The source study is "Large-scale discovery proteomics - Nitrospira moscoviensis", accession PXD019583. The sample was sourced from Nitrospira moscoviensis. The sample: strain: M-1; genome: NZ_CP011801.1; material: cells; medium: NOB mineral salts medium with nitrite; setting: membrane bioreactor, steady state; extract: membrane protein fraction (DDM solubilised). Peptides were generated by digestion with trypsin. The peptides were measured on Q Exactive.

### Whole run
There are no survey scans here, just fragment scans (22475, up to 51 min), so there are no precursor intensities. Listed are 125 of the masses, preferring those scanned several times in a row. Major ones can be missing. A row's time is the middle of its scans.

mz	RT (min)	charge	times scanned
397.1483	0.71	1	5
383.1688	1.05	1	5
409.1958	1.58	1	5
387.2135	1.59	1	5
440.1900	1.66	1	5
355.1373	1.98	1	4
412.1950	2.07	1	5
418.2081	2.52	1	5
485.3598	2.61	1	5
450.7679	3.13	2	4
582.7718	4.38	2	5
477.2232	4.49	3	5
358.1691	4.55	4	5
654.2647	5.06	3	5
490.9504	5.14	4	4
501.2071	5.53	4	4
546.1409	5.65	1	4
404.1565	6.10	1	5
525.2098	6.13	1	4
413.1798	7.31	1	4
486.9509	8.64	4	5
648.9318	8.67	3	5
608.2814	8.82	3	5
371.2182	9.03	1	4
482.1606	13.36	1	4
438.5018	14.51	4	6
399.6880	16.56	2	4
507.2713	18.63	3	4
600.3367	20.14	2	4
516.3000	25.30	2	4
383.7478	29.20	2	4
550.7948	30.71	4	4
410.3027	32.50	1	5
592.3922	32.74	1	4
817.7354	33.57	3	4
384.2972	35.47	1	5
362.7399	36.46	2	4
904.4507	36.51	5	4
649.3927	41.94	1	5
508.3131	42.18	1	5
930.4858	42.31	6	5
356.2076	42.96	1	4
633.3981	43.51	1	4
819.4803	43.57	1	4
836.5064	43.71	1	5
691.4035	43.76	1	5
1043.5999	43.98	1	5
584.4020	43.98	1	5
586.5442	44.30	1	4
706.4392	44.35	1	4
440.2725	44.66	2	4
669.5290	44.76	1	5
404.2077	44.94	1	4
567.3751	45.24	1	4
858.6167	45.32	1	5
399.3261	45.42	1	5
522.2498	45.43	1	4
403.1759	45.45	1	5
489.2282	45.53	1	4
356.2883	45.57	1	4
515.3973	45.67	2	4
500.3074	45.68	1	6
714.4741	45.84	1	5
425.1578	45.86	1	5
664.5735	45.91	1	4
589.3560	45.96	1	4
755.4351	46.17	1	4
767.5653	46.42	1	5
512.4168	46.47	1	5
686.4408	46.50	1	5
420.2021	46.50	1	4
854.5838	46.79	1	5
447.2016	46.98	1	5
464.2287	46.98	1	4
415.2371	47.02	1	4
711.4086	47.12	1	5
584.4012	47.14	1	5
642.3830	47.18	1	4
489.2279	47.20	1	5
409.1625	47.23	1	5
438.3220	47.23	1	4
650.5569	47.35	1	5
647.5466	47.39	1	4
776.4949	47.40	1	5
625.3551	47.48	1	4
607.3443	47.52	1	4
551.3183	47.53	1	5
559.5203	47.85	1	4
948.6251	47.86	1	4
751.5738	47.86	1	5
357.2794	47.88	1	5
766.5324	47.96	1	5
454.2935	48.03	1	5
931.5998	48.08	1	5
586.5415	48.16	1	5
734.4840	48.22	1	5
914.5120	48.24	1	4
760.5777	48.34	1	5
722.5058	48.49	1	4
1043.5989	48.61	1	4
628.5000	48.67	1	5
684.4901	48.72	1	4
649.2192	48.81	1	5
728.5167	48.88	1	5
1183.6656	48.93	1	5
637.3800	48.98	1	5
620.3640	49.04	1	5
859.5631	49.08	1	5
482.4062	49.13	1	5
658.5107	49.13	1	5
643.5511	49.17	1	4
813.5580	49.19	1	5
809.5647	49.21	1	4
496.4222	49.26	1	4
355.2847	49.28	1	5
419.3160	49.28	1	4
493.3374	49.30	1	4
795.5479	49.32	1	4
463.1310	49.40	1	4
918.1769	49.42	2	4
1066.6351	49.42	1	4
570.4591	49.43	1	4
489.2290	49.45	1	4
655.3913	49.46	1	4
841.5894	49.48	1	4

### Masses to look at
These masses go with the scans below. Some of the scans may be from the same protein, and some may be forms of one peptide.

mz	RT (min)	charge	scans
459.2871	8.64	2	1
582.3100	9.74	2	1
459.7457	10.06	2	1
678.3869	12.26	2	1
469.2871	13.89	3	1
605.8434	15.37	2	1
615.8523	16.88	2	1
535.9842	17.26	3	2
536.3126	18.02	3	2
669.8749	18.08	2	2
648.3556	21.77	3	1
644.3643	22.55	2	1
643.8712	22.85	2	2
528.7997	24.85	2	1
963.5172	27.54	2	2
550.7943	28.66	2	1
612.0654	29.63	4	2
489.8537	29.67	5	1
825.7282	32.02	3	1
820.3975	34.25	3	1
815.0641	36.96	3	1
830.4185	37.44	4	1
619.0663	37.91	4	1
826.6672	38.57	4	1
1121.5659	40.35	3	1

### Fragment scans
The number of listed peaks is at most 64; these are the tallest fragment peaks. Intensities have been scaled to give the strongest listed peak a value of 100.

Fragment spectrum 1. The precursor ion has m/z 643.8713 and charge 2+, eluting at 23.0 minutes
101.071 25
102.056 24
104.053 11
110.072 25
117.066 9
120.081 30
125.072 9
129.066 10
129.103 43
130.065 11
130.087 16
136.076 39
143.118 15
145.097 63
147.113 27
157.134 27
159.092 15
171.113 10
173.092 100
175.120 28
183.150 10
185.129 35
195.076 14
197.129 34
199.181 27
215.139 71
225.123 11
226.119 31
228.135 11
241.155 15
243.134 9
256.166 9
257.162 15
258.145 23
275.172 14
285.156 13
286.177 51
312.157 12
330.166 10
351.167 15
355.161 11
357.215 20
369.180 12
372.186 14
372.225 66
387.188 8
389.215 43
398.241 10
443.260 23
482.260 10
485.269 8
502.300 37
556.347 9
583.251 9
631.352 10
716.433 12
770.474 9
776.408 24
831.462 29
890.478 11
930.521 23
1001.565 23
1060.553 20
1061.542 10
Matched peaks: 101.071 is imm(Q), 129.103 is y1-H2O+, 130.087 is y1-NH3+, 145.097 is a2+, 147.113 is y1+, 173.092 is b2+, 256.166 is internal-AIA, 257.162 is y2-H2O+, 258.145 is y2-NH3+, 275.172 is y2+, 286.177 is b3+, 312.157 is internal-DTI-H2O, 330.166 is internal-DTI, 357.215 is b4+, 372.186 is y3-NH3+, 387.188 is internal-AVDT, 389.215 is y3+, 485.269 is y4-NH3+, 502.300 is y4+, 716.433 is y6+, 831.462 is y7+, 930.521 is y8+, 1001.565 is y9+
Top hit: TAIAVDTIINQK, probability 0.99

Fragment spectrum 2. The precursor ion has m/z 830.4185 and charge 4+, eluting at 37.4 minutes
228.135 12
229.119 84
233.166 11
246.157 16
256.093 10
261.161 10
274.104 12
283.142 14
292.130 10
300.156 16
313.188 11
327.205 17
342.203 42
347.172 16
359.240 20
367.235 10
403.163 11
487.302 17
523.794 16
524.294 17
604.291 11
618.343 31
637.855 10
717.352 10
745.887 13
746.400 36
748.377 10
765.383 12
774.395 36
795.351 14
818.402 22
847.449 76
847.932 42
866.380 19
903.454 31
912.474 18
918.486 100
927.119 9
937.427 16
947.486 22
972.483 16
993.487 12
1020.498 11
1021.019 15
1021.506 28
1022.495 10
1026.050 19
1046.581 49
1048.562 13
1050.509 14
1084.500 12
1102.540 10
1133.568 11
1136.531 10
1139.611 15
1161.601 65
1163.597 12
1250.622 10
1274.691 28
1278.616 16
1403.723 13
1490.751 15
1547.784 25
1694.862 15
Matched peaks: 229.119 is b2+, 246.157 is y2+, 256.093 is internal-GSE-H2O, 274.104 is internal-GSE, 292.130 is internal-QY, 300.156 is internal-DLA, 313.188 is internal-LAQ, 342.203 is b3+, 347.172 is internal-FAQ, 359.240 is y3+, 487.302 is y4+, 523.794 is y9++, 524.294 is y9++ 13C, 604.291 is b10++, 618.343 is y5+, 637.855 is y11++, 745.887 is y13++, 746.400 is y6+, 765.383 is y14-H2O++, 774.395 is y14++, 847.449 is y7+, 847.932 is y15++, 903.454 is y16-NH3++, 918.486 is y8+, 947.486 is y17++, 972.483 is b8-NH3+, 1021.019 is y18++, 1046.581 is y9+, 1136.531 is b9+, 1161.601 is y10+, 1250.622 is a11+, 1274.691 is y11+, 1278.616 is b11+, 1403.723 is y12+, 1490.751 is y13+, 1547.784 is y14+, 1694.862 is y15+
Top hit: LDLAQYREM(ox)AAFAQFGSELDKATQMQLAR, probability 0.90

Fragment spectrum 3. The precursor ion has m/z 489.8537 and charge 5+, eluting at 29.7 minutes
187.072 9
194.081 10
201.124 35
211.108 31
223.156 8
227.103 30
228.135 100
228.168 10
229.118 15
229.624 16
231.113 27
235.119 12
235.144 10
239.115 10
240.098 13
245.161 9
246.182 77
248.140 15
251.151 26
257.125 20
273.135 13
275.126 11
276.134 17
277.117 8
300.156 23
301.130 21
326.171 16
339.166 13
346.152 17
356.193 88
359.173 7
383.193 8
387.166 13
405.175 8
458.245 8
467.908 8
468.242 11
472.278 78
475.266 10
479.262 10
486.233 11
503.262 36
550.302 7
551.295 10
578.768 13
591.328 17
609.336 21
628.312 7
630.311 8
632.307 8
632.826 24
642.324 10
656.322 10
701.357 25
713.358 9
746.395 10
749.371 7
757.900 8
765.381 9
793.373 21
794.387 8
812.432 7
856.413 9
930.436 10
Matched peaks: 187.072 is internal-AD, 201.124 is internal-DL-CO, 211.108 is b2-NH3+, 223.156 is internal-LH-CO, 227.103 is internal-PE, 228.135 is b2+, 229.118 is internal-DL, 235.119 is internal-HP, 246.182 is y2+, 248.140 is internal-QF-CO, 251.151 is internal-LH, 257.125 is internal-QQ, 273.135 is internal-HY-CO, 275.126 is internal-HH, 276.134 is internal-QF, 277.117 is internal-FE, 300.156 is internal-ADL, 301.130 is internal-HY, 326.171 is internal-PEV, 339.166 is b3-NH3+, 356.193 is b3+, 387.166 is internal-QFE-H2O, 405.175 is internal-QFE, 467.908 is y11+++, 468.242 is y11+++ 13C, 472.278 is y4+, 475.266 is a4+, 479.262 is internal-DLLH, 486.233 is b4-NH3+, 503.262 is b4+, 551.295 is y9++, 591.328 is y5-H2O+, 609.336 is y5+, 632.307 is b5+, 632.826 is y10++, 701.357 is y11++, 713.358 is b12-H2O++, 746.395 is y6+, 757.900 is y12++
Top hit: VQQFEADLLHYVQQHHPEVK, probability 0.99

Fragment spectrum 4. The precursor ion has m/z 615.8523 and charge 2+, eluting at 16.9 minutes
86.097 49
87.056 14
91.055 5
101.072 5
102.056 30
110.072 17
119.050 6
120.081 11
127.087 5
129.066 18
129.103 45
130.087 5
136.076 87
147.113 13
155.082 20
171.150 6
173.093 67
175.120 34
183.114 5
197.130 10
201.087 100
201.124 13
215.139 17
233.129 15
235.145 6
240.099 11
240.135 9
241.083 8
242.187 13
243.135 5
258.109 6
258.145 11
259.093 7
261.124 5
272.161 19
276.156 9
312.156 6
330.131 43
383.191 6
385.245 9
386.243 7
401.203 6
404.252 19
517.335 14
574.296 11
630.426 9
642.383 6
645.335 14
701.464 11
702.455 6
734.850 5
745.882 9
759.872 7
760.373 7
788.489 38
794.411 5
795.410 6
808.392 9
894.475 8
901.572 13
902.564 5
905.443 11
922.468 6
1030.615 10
Matched peaks: 86.097 is imm(L/I), 102.056 is imm(E), 129.103 is y1-H2O+, 130.087 is y1-NH3+, 147.113 is y1+, 173.093 is a2+, 183.114 is internal-IS-H2O, 201.087 is b2+, 201.124 is internal-IS, 215.139 is internal-EI-CO, 241.083 is internal-EE-H2O, 242.187 is internal-IK, 243.135 is internal-EI, 258.145 is y2-H2O+, 259.093 is internal-EE, 272.161 is internal-ISA, 276.156 is y2+, 330.131 is b3+, 385.245 is internal-ISAI, 386.243 is y3-H2O+, 401.203 is internal-EISA, 404.252 is y3+, 517.335 is y4+, 630.426 is y5+, 701.464 is y6+, 788.489 is y7+, 901.572 is y8+, 1030.615 is y9+
Top hit: AEEISAIIKEK, probability 0.99

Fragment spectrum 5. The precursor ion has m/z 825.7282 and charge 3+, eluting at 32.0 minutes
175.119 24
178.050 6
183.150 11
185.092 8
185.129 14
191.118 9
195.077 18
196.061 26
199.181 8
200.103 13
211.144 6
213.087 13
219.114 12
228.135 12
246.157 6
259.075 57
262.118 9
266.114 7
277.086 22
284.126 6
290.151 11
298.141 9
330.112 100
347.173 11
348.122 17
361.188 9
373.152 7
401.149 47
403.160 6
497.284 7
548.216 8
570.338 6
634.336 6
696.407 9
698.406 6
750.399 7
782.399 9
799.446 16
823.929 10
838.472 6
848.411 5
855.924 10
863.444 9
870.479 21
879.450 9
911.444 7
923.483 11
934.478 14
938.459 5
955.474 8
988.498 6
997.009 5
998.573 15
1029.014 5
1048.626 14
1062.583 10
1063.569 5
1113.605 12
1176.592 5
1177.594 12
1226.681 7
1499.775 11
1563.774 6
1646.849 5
Matched peaks: 175.119 is y1+, 185.129 is internal-LA, 191.118 is internal-AF-CO, 200.103 is internal-AQ, 213.087 is b2-CH4SO+, 219.114 is internal-AF, 246.157 is y2+, 259.075 is b2-H2O+, 277.086 is b2+, 284.126 is b3-CH4SO+, 290.151 is internal-AAF, 330.112 is b3-H2O+, 347.173 is internal-FAQ, 348.122 is b3+, 361.188 is internal-AAFA, 401.149 is b4-H2O+, 548.216 is b5-H2O+, 570.338 is y5-CH4SO+, 634.336 is y5+, 750.399 is y14-CH4SO++, 782.399 is y14++, 799.446 is y7-CH4SO+, 823.929 is y15-CH4SO++, 855.924 is y15++, 863.444 is y7+, 870.479 is y8-CH4SO+, 911.444 is y16-NH3++, 923.483 is y17-CH4SO++, 934.478 is y8+, 955.474 is y17++, 997.009 is y18-CH4SO++, 998.573 is y9-CH4SO+, 1029.014 is y18++, 1062.583 is y9+, 1113.605 is y10-CH4SO+, 1177.594 is y10+, 1226.681 is y11-CH4SO+, 1499.775 is y14-CH4SO+, 1563.774 is y14+, 1646.849 is y15-CH4SO+
Top hit: EM(ox)AAFAQFGSELDKATQM(ox)QLAR, probability 0.99

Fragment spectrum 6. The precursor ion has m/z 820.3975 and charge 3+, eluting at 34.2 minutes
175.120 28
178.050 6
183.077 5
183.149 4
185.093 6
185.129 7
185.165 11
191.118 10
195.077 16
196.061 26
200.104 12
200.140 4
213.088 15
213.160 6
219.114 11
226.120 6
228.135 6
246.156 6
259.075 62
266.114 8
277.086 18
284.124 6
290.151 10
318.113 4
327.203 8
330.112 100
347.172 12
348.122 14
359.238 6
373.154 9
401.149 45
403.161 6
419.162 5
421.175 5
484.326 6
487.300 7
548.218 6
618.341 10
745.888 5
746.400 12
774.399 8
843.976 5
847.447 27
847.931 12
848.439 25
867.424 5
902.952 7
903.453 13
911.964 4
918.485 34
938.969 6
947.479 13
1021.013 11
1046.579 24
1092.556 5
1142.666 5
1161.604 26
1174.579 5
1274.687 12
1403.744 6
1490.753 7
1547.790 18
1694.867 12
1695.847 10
Against scan 5, this peptide measures about 15.99 Da lighter. The peaks in common include that scan's b2+, b3+, y1+ and y2+. Shifted by that mass: that scan's y5+ to 618.341, y7+ to 847.447, y8+ to 918.485, y9+ to 1046.579, y10+ to 1161.604.
Matched peaks: 175.120 is y1+, 185.129 is internal-LA, 191.118 is internal-AF-CO, 200.104 is internal-AQ, 200.140 is internal-KA, 213.088 is b2-CH4SO+, 219.114 is internal-AF, 246.156 is y2+, 259.075 is b2-H2O+, 277.086 is b2+, 284.124 is b3-CH4SO+, 290.151 is internal-AAF, 330.112 is b3-H2O+, 347.172 is internal-FAQ, 348.122 is b3+, 359.238 is y3+, 401.149 is b4-H2O+, 419.162 is b4+, 421.175 is internal-FGSE, 487.300 is y4+, 548.218 is b5-H2O+, 618.341 is y5+, 745.888 is y13++, 746.400 is y6+, 774.399 is y14++, 847.447 is y7+, 847.931 is y15++, 902.952 is y16-H2O++, 903.453 is y16-NH3++, 911.964 is y16++, 918.485 is y8+, 938.969 is y17-NH3++, 947.479 is y17++, 1021.013 is y18++, 1046.579 is y9+, 1161.604 is y10+, 1274.687 is y11+, 1403.744 is y12+, 1490.753 is y13+, 1547.790 is y14+, 1694.867 is y15+
Top hit: EM(ox)AAFAQFGSELDKATQMQLAR, probability 0.99

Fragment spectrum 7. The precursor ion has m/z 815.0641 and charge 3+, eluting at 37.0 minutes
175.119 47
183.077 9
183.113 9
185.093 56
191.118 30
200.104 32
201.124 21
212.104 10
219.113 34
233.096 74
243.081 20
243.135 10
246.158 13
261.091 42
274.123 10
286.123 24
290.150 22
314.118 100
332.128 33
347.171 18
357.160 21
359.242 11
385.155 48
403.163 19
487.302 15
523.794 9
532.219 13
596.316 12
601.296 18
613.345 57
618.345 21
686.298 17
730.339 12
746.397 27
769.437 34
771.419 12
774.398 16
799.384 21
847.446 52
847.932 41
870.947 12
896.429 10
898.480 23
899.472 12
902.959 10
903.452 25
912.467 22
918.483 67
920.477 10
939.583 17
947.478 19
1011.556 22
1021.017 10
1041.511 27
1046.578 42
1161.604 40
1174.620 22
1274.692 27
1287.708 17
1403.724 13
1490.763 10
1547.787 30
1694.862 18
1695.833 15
Compared with scan 6, the neutral mass is about 16.00 Da lighter. Shared peaks include that scan's y12+, y13+, y14+, y14++, y15+, y15++, y17++ and y18++. Moved by the same mass: scan 6's b2+ to 261.091, b3+ to 332.128, b4+ to 403.163.
Matched peaks: 175.119 is y1+, 191.118 is internal-AF-CO, 200.104 is internal-AQ, 219.113 is internal-AF, 233.096 is a2+, 243.081 is b2-H2O+, 243.135 is internal-EL, 246.158 is y2+, 261.091 is b2+, 274.123 is internal-MAA, 290.150 is internal-AAF, 314.118 is b3-H2O+, 332.128 is b3+, 347.171 is internal-FAQ, 359.242 is y3+, 385.155 is b4-H2O+, 403.163 is b4+, 487.302 is y4+, 523.794 is y9++, 532.219 is b5-H2O+, 618.345 is y5+, 746.397 is y6+, 774.398 is y14++, 847.446 is y7+, 847.932 is y15++, 902.959 is y16-H2O++, 903.452 is y16-NH3++, 918.483 is y8+, 947.478 is y17++, 1021.017 is y18++, 1046.578 is y9+, 1161.604 is y10+, 1274.692 is y11+, 1403.724 is y12+, 1490.763 is y13+, 1547.787 is y14+, 1694.862 is y15+
Top hit: EMAAFAQFGSELDKATQMQLAR, probability 0.99

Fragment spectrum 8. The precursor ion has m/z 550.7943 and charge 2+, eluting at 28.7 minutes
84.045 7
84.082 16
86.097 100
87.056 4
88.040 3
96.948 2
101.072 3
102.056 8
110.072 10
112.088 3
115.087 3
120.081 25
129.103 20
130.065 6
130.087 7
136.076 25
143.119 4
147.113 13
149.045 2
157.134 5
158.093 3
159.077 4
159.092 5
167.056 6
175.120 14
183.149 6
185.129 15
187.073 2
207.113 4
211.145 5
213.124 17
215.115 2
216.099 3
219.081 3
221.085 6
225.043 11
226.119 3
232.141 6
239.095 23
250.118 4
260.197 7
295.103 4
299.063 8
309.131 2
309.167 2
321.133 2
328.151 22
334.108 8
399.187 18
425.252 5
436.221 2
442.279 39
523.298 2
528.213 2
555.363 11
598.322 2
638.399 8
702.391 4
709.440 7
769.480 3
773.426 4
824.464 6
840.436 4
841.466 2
Matched peaks: 86.097 is imm(L/I), 88.040 is imm(D), 112.088 is imm(R-NH3), 158.093 is y1-NH3+, 159.077 is internal-DA-CO, 175.120 is y1+, 183.149 is internal-IP-CO, 185.129 is a2+, 187.073 is internal-DA, 211.145 is internal-IP, 213.124 is b2+, 215.115 is y2-NH3+, 219.081 is internal-AM(ox), 232.141 is y2+, 328.151 is b3+, 334.108 is internal-DAM(ox), 399.187 is b4+, 425.252 is y4-NH3+, 436.221 is y8-NH3++, 442.279 is y4+, 528.213 is b5-H2O+, 555.363 is y5+, 638.399 is y6-CH4SO+, 702.391 is y6+, 709.440 is y7-CH4SO+, 824.464 is y8-CH4SO+
Top hit: (fo)-AIDAM(ox)IPIGR, probability 0.90

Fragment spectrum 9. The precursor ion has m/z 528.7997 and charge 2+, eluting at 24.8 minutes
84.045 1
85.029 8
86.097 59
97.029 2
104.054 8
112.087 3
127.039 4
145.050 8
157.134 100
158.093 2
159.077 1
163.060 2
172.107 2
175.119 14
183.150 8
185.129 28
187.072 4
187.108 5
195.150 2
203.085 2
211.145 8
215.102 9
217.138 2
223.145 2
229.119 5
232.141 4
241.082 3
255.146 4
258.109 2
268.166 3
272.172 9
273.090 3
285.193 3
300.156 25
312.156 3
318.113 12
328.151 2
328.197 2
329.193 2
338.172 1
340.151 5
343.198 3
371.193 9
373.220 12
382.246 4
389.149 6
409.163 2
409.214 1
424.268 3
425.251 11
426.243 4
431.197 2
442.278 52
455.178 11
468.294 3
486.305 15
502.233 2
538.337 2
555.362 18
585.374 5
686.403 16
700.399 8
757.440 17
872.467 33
Compared with scan 8, this peptide measures about 43.99 Da lighter. The peaks in common include scan 8's y1+, y2+, y4+ and y5+.
Matched peaks: 86.097 is imm(L/I), 104.054 is imm(M), 112.087 is imm(R-NH3), 157.134 is a2+, 158.093 is y1-NH3+, 159.077 is internal-DA-CO, 175.119 is y1+, 183.150 is internal-IP-CO, 185.129 is b2+, 187.072 is internal-DA, 203.085 is internal-AM, 211.145 is internal-IP, 229.119 is internal-ID, 232.141 is y2+, 268.166 is internal-PIG, 300.156 is b3+, 318.113 is internal-DAM, 328.197 is y3-NH3+, 343.198 is a4+, 371.193 is b4+, 424.268 is y4-H2O+, 425.251 is y4-NH3+, 431.197 is internal-IDAM, 442.278 is y4+, 502.233 is b5+, 538.337 is y5-NH3+, 555.362 is y5+, 686.403 is y6+, 757.440 is y7+, 872.467 is y8+
Top hit: AIDAMIPIGR, probability 0.99

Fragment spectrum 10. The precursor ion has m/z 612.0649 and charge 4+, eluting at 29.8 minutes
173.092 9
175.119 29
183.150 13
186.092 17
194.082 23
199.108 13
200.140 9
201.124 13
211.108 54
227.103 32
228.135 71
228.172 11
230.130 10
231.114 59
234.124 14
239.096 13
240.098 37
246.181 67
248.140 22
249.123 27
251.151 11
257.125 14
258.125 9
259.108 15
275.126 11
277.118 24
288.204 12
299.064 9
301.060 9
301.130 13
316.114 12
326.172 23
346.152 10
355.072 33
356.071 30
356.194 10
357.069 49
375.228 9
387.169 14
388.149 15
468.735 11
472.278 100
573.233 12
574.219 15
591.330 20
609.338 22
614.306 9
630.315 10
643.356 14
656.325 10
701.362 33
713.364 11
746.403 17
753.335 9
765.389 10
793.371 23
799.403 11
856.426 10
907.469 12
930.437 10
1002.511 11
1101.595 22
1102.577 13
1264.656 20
The same neutral mass as scan 3, in a different charge state and at about the same time. Recurring here: that scan's b2+, b3+, y2+, y4+, y5+, y6+ and y11++.
Matched peaks: 200.140 is a2+, 211.108 is b2-NH3+, 228.135 is b2+, 228.172 is y2-H2O+, 246.181 is y2+, 316.114 is internal-EAD, 326.172 is internal-PEV, 356.194 is b3+, 375.228 is y3+, 472.278 is y4+, 591.330 is y5-H2O+, 609.338 is y5+, 701.362 is y11++, 713.364 is b12-H2O++, 746.403 is y6+, 856.426 is y7-H2O+, 907.469 is y15++, 1002.511 is y8+, 1101.595 is y9+, 1264.656 is y10+
Top hit: VQQFEADLLHYVQQHHPEVK, probability 0.99

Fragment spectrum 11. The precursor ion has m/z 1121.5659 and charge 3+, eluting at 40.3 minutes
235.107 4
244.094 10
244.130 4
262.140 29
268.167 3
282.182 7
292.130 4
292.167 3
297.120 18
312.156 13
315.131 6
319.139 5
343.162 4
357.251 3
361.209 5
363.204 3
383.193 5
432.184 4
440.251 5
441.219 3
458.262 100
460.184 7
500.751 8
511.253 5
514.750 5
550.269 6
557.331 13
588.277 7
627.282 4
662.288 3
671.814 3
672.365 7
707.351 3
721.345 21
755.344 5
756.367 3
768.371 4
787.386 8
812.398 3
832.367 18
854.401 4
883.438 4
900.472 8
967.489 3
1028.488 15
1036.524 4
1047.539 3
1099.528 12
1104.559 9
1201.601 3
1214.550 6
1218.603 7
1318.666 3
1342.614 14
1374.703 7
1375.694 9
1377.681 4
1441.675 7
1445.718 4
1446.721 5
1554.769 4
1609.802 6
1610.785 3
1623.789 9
Matched peaks: 235.107 is internal-YA, 244.094 is internal-DQ, 244.130 is y2-H2O+, 262.140 is y2+, 268.167 is internal-PVA, 292.130 is internal-QY, 292.167 is internal-YK, 297.120 is b3+, 312.156 is internal-DVP, 315.131 is internal-ADQ, 319.139 is internal-NGF, 343.162 is internal-DQV, 361.209 is y3+, 383.193 is internal-PVAD, 440.251 is y4-H2O+, 441.219 is internal-PM(ox)PV, 458.262 is y4+, 460.184 is b4+, 511.253 is internal-PVADQ, 514.750 is b9++, 550.269 is b10++, 557.331 is y5+, 588.277 is b5+, 627.282 is internal-PM(ox)PVAD, 671.814 is b12++, 672.365 is y6+, 721.345 is b13++, 768.371 is b7-CH4SO+, 787.386 is y7+, 812.398 is b15-H2O++, 832.367 is b7+, 883.438 is y8-NH3+, 900.472 is y8+, 1028.488 is b9+, 1047.539 is y9+, 1099.528 is b10+, 1104.559 is y10+, 1214.550 is b11+, 1218.603 is y11+, 1342.614 is b12+, 1374.703 is y13+, 1377.681 is b13-CH4SO+, 1441.675 is b13+, 1554.769 is b14+, 1623.789 is b15-H2O+
Top hit: (pyro)-QGQYKPM(ox)PVADQVLSIYAGVNGFLDDVPVDK, probability 0.99

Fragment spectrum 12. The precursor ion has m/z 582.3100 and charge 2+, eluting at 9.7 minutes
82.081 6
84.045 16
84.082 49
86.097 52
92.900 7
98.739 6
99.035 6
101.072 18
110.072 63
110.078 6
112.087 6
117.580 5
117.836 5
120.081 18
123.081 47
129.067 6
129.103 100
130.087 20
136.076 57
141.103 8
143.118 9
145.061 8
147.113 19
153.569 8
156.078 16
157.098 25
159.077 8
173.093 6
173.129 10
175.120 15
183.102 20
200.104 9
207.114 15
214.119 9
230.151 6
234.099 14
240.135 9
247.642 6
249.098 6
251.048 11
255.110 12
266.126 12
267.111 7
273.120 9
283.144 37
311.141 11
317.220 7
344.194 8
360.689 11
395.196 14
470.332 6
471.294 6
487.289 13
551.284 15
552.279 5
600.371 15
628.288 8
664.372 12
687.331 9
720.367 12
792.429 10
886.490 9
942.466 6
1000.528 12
Matched peaks: 84.045 is imm(Q-NH3), 84.082 is imm(K-NH3), 86.097 is imm(L/I), 101.072 is imm(Q), 129.103 is a2+, 130.087 is y1-NH3+, 147.113 is y1+, 157.098 is b2+, 214.119 is b3+, 230.151 is y2-CH4SO+, 273.120 is internal-GGSA, 283.144 is b4-H2O+, 395.196 is y3+, 487.289 is y4-CH4SO+, 551.284 is y4+, 600.371 is y5-CH4SO+, 664.372 is y5+, 792.429 is y6+
Top hit: VGGSAQIK(fo)TM(ox)K, probability 0.90

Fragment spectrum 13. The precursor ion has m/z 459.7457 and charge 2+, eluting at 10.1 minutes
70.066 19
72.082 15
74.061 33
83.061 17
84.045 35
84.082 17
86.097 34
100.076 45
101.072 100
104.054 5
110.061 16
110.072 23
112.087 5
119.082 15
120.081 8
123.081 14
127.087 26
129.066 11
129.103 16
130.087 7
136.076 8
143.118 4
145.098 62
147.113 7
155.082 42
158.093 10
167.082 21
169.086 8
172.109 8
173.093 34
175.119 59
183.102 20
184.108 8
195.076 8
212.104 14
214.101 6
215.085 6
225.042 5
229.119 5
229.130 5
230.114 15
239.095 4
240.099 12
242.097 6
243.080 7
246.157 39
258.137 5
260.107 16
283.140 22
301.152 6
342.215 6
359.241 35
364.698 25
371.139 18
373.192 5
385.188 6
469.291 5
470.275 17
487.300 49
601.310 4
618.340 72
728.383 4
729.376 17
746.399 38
Compared with scan 7, the neutral mass is about 1524.69 Da lighter. The peaks in common include that scan's y1+, y2+, y3+, y4+, y5+ and y6+.
Matched peaks: 74.061 is imm(T), 84.045 is imm(Q-NH3), 86.097 is imm(L/I), 101.072 is imm(Q), 104.054 is imm(M), 112.087 is imm(R-NH3), 145.098 is a2+, 155.082 is b2-H2O+, 158.093 is y1-NH3+, 173.093 is b2+, 175.119 is y1+, 212.104 is internal-TQ-H2O, 229.130 is y2-NH3+, 230.114 is internal-TQ, 246.157 is y2+, 260.107 is internal-QM, 283.140 is b3-H2O+, 301.152 is b3+, 342.215 is y3-NH3+, 359.241 is y3+, 373.192 is internal-MQL, 469.291 is y4-H2O+, 470.275 is y4-NH3+, 487.300 is y4+, 601.310 is y5-NH3+, 618.340 is y5+, 729.376 is y6-NH3+, 746.399 is y6+
Top hit: ATQMQLAR, probability 0.99

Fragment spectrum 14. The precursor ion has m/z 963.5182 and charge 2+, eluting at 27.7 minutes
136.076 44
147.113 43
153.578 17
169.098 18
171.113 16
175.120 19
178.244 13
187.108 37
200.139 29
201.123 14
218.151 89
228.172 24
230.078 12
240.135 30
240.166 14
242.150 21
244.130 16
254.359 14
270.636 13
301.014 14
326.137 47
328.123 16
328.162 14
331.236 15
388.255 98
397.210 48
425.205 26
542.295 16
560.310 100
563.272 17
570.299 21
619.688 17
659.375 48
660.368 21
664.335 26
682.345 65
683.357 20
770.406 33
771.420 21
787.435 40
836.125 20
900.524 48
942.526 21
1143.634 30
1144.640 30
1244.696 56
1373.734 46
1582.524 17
Matched peaks: 147.113 is y1+, 169.098 is internal-SV-H2O, 171.113 is internal-GI, 187.108 is internal-SV, 200.139 is y2-H2O+, 201.123 is y2-NH3+, 218.151 is y2+, 228.172 is internal-VK, 230.078 is internal-GDG, 242.150 is internal-IQ, 244.130 is internal-GSV, 326.137 is b3+, 331.236 is y3+, 388.255 is y4+, 397.210 is a4+, 425.205 is b4+, 542.295 is y6-H2O+, 560.310 is y6+, 570.299 is b11++, 659.375 is y7+, 664.335 is b6-H2O+, 682.345 is b6+, 770.406 is y8-NH3+, 787.435 is y8+, 900.524 is y9+, 1143.634 is y12+, 1144.640 is y12+ 13C, 1244.696 is y13+, 1373.734 is y14+
Top hit: (pyro)-QVDVKETGSVIQVGDGIAK, probability 0.99

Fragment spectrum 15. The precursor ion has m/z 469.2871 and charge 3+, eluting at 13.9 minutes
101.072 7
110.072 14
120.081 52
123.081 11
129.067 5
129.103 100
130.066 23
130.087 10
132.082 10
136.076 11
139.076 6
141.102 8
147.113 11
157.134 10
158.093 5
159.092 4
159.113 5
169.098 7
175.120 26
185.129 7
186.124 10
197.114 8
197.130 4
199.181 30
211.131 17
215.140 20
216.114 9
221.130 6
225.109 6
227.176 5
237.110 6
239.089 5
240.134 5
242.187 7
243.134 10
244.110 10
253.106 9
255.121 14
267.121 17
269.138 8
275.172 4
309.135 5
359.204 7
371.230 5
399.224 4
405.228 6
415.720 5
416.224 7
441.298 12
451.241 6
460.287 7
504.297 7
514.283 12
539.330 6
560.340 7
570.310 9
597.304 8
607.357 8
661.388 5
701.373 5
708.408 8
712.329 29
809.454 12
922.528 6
Matched peaks: 101.072 is imm(Q), 120.081 is imm(F), 129.103 is y1-H2O+, 130.087 is y1-NH3+, 147.113 is y1+, 242.187 is b2+, 275.172 is y2+, 371.230 is b3+, 405.228 is y6++, 460.287 is y3+, 607.357 is y4+, 708.408 is y5+, 809.454 is y6+, 922.528 is y7+
Top hit: LKEIITTFK(cam)QK, probability 0.75

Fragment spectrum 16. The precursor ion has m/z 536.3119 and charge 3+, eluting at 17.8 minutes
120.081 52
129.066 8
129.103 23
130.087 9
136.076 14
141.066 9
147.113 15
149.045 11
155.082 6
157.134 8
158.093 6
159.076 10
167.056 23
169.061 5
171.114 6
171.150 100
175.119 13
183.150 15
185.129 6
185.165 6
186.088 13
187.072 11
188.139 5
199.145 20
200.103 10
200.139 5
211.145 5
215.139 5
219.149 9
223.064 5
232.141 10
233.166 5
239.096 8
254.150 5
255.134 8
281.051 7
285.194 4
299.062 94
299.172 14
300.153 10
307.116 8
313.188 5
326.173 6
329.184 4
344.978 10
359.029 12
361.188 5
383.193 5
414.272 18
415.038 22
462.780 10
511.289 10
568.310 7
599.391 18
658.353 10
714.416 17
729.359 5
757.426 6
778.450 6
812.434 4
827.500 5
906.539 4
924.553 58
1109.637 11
Matched peaks: 129.103 is y1-H2O+, 130.087 is y1-NH3+, 147.113 is y1+, 171.150 is a2+, 199.145 is b2+, 299.172 is internal-IGQ, 326.173 is internal-PID, 383.193 is internal-PIDG, 414.272 is y4+, 462.780 is y9++, 511.289 is internal-PIDGK, 568.310 is internal-PIDGKG, 599.391 is y6+, 714.416 is y7+, 827.500 is y8+, 906.539 is y9-H2O+, 924.553 is y9+, 1109.637 is y11+
Top hit: VVN(deam)AIGQPIDGKGPIK, probability 0.65; VVNAIGQPIDGKGPIK via the M+1 peak, probability 0.10

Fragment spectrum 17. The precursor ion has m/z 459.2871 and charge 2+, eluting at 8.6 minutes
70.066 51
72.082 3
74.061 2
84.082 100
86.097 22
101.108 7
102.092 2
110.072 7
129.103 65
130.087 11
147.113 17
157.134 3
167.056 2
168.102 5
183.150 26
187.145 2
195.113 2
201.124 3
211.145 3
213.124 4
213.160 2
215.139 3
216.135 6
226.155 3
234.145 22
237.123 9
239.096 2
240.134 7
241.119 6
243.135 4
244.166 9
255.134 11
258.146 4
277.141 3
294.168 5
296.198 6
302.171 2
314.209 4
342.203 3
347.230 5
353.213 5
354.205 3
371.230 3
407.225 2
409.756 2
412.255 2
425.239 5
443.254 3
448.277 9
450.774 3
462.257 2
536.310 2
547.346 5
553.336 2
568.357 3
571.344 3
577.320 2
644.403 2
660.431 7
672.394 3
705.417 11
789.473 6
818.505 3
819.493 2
Matched peaks: 72.082 is imm(V), 74.061 is imm(T), 84.082 is imm(K-NH3), 86.097 is imm(L/I), 101.108 is a1+, 129.103 is y1-H2O+, 130.087 is y1-NH3+, 147.113 is y1+, 216.135 is y2-H2O+, 234.145 is y2+, 240.134 is b2-H2O+, 241.119 is b2-NH3+, 258.146 is b2+, 296.198 is internal-IVT-H2O, 302.171 is internal-TIS, 314.209 is internal-IVT, 342.203 is internal-EIV, 347.230 is y3+, 354.205 is b3-NH3+, 371.230 is b3+, 443.254 is internal-EIVT, 448.277 is y4+, 450.774 is precursor-NH3++, 547.346 is y5+, 553.336 is b5-H2O+, 571.344 is b5+, 660.431 is y6+, 789.473 is y7+
Top hit: KEIVTISK, probability 0.99

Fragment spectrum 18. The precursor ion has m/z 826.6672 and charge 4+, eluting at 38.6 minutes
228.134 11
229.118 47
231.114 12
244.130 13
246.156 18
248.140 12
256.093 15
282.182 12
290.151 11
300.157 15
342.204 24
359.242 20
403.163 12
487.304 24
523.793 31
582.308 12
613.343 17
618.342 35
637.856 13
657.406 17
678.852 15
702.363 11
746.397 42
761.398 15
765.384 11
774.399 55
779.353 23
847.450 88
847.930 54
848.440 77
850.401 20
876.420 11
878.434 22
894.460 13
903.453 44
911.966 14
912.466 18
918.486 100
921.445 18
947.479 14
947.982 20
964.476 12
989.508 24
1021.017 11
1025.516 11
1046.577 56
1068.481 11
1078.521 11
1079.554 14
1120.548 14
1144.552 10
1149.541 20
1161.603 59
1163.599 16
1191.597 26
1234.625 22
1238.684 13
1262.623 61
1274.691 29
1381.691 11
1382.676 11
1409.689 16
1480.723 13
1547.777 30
Matched peaks: 229.118 is b2+, 244.130 is internal-DK, 246.156 is y2+, 290.151 is internal-AAF, 300.157 is internal-DLA, 342.204 is b3+, 359.242 is y3+, 403.163 is internal-EMAA, 487.304 is y4+, 523.793 is y9++, 618.342 is y5+, 637.856 is y11++, 702.363 is y12++, 746.397 is y6+, 765.384 is y14-H2O++, 774.399 is y14++, 847.450 is y7+, 847.930 is y15++, 878.434 is b15++, 903.453 is y16-NH3++, 911.966 is y16++, 912.466 is y16++ 13C, 918.486 is y8+, 921.445 is y24+++, 947.479 is y17++, 947.982 is y17++ 13C, 989.508 is b8+, 1021.017 is y18++, 1025.516 is y27+++, 1046.577 is y9+, 1120.548 is b9+, 1161.603 is y10+, 1163.599 is a10+, 1191.597 is b10+, 1234.625 is a11+, 1262.623 is b11+, 1274.691 is y11+, 1381.691 is y24++, 1409.689 is b12+, 1480.723 is b13+, 1547.777 is y14+
Top hit: LDLAQYREMAAFAQFGSELDKATQMQLAR via the M+1 peak, probability 0.99

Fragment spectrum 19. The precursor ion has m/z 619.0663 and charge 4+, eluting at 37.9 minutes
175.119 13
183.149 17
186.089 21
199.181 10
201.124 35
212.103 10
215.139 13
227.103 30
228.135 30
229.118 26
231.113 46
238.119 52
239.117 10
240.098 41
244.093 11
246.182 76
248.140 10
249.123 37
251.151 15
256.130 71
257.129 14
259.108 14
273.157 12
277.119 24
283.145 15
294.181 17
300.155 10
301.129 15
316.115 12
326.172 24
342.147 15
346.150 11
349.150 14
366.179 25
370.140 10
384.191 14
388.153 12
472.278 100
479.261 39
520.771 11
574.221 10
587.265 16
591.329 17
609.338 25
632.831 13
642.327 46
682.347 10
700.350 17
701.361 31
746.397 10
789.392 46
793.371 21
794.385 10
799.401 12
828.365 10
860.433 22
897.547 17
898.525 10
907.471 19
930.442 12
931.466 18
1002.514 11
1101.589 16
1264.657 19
Against scan 3, the neutral mass is about 28.00 Da heavier. Recurring here: that scan's y2+, y4+, y5+, y6+, y10++ and y11++. Shifted by that mass: that scan's b3+ to 384.191.
Matched peaks: 228.135 is a2+, 238.119 is b2-H2O+, 246.182 is y2+, 256.130 is b2+, 300.155 is internal-ADL, 316.115 is internal-EAD, 326.172 is internal-PEV, 366.179 is b3-H2O+, 384.191 is b3+, 472.278 is y4+, 479.261 is internal-DLLH, 591.329 is y5-H2O+, 609.338 is y5+, 632.831 is y10++, 700.350 is b17+++, 701.361 is y11++, 746.397 is y6+, 828.365 is b7-H2O+, 907.471 is y15++, 1002.514 is y8+, 1101.589 is y9+, 1264.657 is y10+
Top hit: (fo)-VQQFEADLLHYVQQHHPEVK, probability 0.85

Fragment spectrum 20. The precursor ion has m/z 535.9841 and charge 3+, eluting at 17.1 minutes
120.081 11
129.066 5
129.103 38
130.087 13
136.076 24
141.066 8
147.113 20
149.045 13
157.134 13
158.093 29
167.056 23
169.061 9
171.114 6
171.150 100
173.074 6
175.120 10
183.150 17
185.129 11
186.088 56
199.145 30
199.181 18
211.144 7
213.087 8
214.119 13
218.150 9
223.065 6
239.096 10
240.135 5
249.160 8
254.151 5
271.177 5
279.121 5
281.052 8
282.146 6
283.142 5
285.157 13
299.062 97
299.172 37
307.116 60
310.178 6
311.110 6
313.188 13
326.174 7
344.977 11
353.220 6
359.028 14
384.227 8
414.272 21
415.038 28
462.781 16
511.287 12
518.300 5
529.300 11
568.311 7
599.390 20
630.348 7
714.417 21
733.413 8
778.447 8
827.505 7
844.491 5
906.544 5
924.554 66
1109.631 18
Matched peaks: 129.103 is y1-H2O+, 130.087 is y1-NH3+, 147.113 is y1+, 171.150 is a2+, 199.145 is b2+, 283.142 is internal-GQP, 285.157 is internal-VNA, 299.172 is internal-NAI, 313.188 is b3+, 326.174 is internal-PID, 384.227 is b4+, 414.272 is y4+, 462.781 is y9++, 511.287 is internal-PIDGK, 518.300 is y10-NH3++, 568.311 is internal-PIDGKG, 599.390 is y6+, 714.417 is y7+, 827.505 is y8+, 906.544 is y9-H2O+, 924.554 is y9+, 1109.631 is y11+
Top hit: VVNAIGQPIDGKGPIK, probability 0.99

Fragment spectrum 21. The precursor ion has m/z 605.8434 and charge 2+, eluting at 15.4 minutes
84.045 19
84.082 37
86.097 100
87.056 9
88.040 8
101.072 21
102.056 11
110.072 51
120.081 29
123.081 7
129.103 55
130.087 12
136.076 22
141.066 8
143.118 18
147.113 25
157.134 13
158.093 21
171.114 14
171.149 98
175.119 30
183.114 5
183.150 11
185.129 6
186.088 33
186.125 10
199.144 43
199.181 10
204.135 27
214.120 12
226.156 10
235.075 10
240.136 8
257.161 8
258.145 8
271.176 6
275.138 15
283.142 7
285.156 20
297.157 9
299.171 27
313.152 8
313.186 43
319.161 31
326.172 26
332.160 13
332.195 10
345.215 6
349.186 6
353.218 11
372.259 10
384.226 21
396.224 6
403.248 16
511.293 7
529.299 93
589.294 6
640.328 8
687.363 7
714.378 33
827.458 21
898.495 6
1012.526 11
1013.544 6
Compared with scan 20, the neutral mass is about 395.26 Da lighter. Recurring here: scan 20's b2+, b3+, b4+ and y1+. Moved by the same mass: that scan's y6+ to 204.135 (y2+ here), y7+ to 319.161 (y3+ here), y9+ to 529.299 (y5+ here), y11+ to 714.378 (y7+ here).
Matched peaks: 84.045 is imm(Q-NH3), 84.082 is imm(K-NH3), 86.097 is imm(L/I), 87.056 is imm(N), 88.040 is imm(D), 101.072 is imm(Q), 129.103 is y1-H2O+, 130.087 is y1-NH3+, 143.118 is internal-IG-CO, 147.113 is y1+, 157.134 is internal-AI-CO, 158.093 is internal-NA-CO, 171.114 is internal-IG, 171.149 is a2+, 185.129 is internal-AI, 186.088 is internal-NA, 186.125 is y2-H2O+, 199.144 is b2+, 204.135 is y2+, 214.120 is internal-VN, 283.142 is internal-GQP, 285.156 is internal-VNA, 299.171 is internal-NAI, 313.186 is b3+, 319.161 is y3+, 326.172 is internal-PID, 384.226 is b4+, 396.224 is internal-IGQP, 511.293 is y5-H2O+, 529.299 is y5+, 640.328 is y6-NH3+, 714.378 is y7+, 827.458 is y8+, 898.495 is y9+
Top hit: VVNAIGQPIDGK, probability 0.99

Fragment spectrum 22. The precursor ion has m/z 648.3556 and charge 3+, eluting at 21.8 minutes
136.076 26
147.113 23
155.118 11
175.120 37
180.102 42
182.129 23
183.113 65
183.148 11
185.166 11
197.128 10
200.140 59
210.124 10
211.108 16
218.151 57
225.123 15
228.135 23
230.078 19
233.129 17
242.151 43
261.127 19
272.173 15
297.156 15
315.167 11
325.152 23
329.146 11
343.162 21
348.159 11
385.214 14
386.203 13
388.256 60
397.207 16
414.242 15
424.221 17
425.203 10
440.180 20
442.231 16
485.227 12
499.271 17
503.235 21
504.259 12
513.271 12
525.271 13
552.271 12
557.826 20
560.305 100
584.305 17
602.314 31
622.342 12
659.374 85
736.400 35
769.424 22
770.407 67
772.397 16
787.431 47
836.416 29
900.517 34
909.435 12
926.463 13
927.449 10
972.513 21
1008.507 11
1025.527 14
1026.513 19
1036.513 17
Compared with scan 14, the neutral mass is about 17.02 Da heavier. Recurring here: scan 14's y1+, y2+, y4+, y6+, y7+, y8+ and y9+. Shifted by that mass: that scan's b3+ to 343.162, b4+ to 442.231.
Matched peaks: 147.113 is y1+, 200.140 is a2+, 210.124 is b2-H2O+, 211.108 is b2-NH3+, 218.151 is y2+, 228.135 is b2+, 230.078 is internal-GDG, 242.151 is internal-IQ, 315.167 is a3+, 325.152 is b3-H2O+, 329.146 is internal-VGDG, 343.162 is b3+, 385.214 is y8-H2O++, 388.256 is y4+, 424.221 is b4-H2O+, 425.203 is b4-NH3+, 442.231 is b4+, 513.271 is b10-H2O++, 560.305 is y6+, 659.374 is y7+, 769.424 is y8-H2O+, 770.407 is y8-NH3+, 787.431 is y8+, 900.517 is y9+, 926.463 is b9-H2O+, 927.449 is b9-NH3+, 1025.527 is b10-H2O+, 1026.513 is b10-NH3+
Top hit: QVDVKETGSVIQVGDGIAK, probability 0.99

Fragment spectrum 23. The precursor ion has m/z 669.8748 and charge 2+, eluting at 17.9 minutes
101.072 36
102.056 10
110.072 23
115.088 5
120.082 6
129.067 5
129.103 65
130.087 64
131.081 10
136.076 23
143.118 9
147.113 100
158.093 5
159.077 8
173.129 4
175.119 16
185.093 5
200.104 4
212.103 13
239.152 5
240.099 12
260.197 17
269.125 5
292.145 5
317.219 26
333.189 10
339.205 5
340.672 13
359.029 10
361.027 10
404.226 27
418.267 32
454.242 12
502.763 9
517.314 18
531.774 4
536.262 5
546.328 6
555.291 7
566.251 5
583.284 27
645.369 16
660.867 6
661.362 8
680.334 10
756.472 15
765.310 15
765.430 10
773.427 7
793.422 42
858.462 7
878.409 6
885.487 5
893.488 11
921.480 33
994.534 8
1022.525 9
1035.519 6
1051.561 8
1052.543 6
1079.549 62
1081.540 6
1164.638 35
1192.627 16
Matched peaks: 101.072 is imm(Q), 102.056 is imm(E), 129.103 is y1-H2O+, 130.087 is y1-NH3+, 131.081 is internal-TG-CO, 147.113 is y1+, 159.077 is internal-TG, 260.197 is y2+, 317.219 is y3+, 339.205 is internal-PLQ, 340.672 is b6++, 418.267 is y4+, 454.242 is b4+, 502.763 is b9-H2O++, 546.328 is y5+, 555.291 is a5+, 583.284 is b5+, 660.867 is precursor-H2O++, 661.362 is precursor-NH3++, 680.334 is b6+, 765.430 is a7+, 793.422 is b7+, 893.488 is a8+, 921.480 is b8+, 994.534 is a9+, 1022.525 is b9+, 1051.561 is a10+, 1079.549 is b10+, 1164.638 is a11+, 1192.627 is b11+
Top hit: (pyro)-QSVREPLQTGIK, probability 0.99

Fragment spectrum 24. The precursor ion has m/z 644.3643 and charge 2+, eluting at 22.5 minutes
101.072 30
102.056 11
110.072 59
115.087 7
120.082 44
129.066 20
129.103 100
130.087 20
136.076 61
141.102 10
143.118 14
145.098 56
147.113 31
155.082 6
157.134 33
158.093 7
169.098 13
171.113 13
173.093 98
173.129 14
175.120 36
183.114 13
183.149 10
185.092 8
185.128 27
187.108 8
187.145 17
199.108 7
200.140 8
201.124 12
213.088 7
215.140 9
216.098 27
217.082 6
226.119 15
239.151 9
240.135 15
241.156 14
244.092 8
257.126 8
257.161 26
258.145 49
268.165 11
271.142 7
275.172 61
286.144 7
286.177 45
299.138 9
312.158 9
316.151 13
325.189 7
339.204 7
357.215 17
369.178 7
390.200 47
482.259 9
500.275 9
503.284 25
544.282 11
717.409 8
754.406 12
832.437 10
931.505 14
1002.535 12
Against scan 1, this peptide measures about 0.99 Da heavier. Shared peaks include scan 1's b2+, b3+, b4+, y1+ and y2+. Shifted by that mass: scan 1's y3+ to 390.200, y4+ to 503.284, y6+ to 717.409, y7+ to 832.437, y8+ to 931.505.
Matched peaks: 101.072 is imm(Q), 129.103 is y1-H2O+, 130.087 is y1-NH3+, 145.098 is a2+, 147.113 is y1+, 155.082 is b2-H2O+, 173.093 is b2+, 257.161 is y2-H2O+, 258.145 is y2-NH3+, 268.165 is b3-H2O+, 275.172 is y2+, 286.177 is b3+, 316.151 is internal-VDT, 339.204 is b4-H2O+, 357.215 is b4+, 390.200 is y3+, 503.284 is y4+, 717.409 is y6+, 832.437 is y7+, 931.505 is y8+
Top hit: TAIAVDTIIN(deam)QK, probability 0.99

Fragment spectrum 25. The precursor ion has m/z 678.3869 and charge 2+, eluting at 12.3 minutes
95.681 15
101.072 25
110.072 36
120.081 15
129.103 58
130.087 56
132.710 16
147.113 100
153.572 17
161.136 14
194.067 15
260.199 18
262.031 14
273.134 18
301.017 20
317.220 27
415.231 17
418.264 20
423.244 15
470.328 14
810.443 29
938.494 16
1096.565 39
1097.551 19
Compared with scan 23, the neutral mass is about 17.02 Da heavier. Shared peaks include that scan's y1+, y2+, y3+ and y4+. Moved by the same mass: that scan's b7+ to 810.443, b8+ to 938.494, b10+ to 1096.565.
Matched peaks: 101.072 is a1+, 129.103 is y1-H2O+, 130.087 is y1-NH3+, 147.113 is y1+, 260.199 is y2+, 317.220 is y3+, 418.264 is y4+, 810.443 is b7+, 938.494 is b8+, 1096.565 is b10+
Top hit: QSVREPLQTGIK, probability 0.90

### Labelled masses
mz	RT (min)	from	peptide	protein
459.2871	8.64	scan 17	KEIVTISK	atpA
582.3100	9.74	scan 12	VGGSAQIK(fo)TM(ox)K	atpA
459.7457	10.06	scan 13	ATQMQLAR	atpA
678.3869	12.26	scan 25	QSVREPLQTGIK	atpA
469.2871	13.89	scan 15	LKEIITTFK(cam)QK (uncertain)	atpA, if the peptide is right
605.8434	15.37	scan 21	VVNAIGQPIDGK	atpA
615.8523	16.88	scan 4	AEEISAIIKEK	atpA
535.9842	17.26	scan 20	VVNAIGQPIDGKGPIK	atpA
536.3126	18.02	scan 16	VVN(deam)AIGQPIDGKGPIK (uncertain)	atpA, if the peptide is right
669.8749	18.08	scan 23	(pyro)-QSVREPLQTGIK	atpA
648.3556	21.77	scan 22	QVDVKETGSVIQVGDGIAK	atpA
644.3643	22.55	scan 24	TAIAVDTIIN(deam)QK	atpA
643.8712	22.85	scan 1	TAIAVDTIINQK	atpA
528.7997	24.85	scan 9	AIDAMIPIGR	atpA
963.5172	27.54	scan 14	(pyro)-QVDVKETGSVIQVGDGIAK	atpA
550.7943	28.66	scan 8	(fo)-AIDAM(ox)IPIGR	atpA
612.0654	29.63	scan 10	VQQFEADLLHYVQQHHPEVK	atpA
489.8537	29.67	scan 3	VQQFEADLLHYVQQHHPEVK	atpA
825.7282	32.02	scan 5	EM(ox)AAFAQFGSELDKATQM(ox)QLAR	atpA
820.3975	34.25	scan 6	EM(ox)AAFAQFGSELDKATQMQLAR	atpA
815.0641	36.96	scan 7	EMAAFAQFGSELDKATQMQLAR	atpA
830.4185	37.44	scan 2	LDLAQYREM(ox)AAFAQFGSELDKATQMQLAR	atpA
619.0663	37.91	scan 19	(fo)-VQQFEADLLHYVQQHHPEVK	atpA
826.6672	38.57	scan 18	LDLAQYREMAAFAQFGSELDKATQMQLAR via the M+1 peak	atpA
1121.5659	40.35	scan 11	(pyro)-QGQYKPM(ox)PVADQVLSIYAGVNGFLDDVPVDK	atpA

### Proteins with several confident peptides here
- Scans 1, 2, 3, 4, 5, 6, 7, 8, 9, 10, 11, 12, 13, 14, 17, 18, 19, 20, 21, 22, 23, 24 and 25: 14 peptides of ATP synthase subunit alpha (atpA, A0A0K2G725). These scans cover residues 5-15, 22-40, 107-122, 140-161, 176-187, 366-376, 384-412 and 422-480 of its 505 residues. Scans 15 and 16 may belong here too.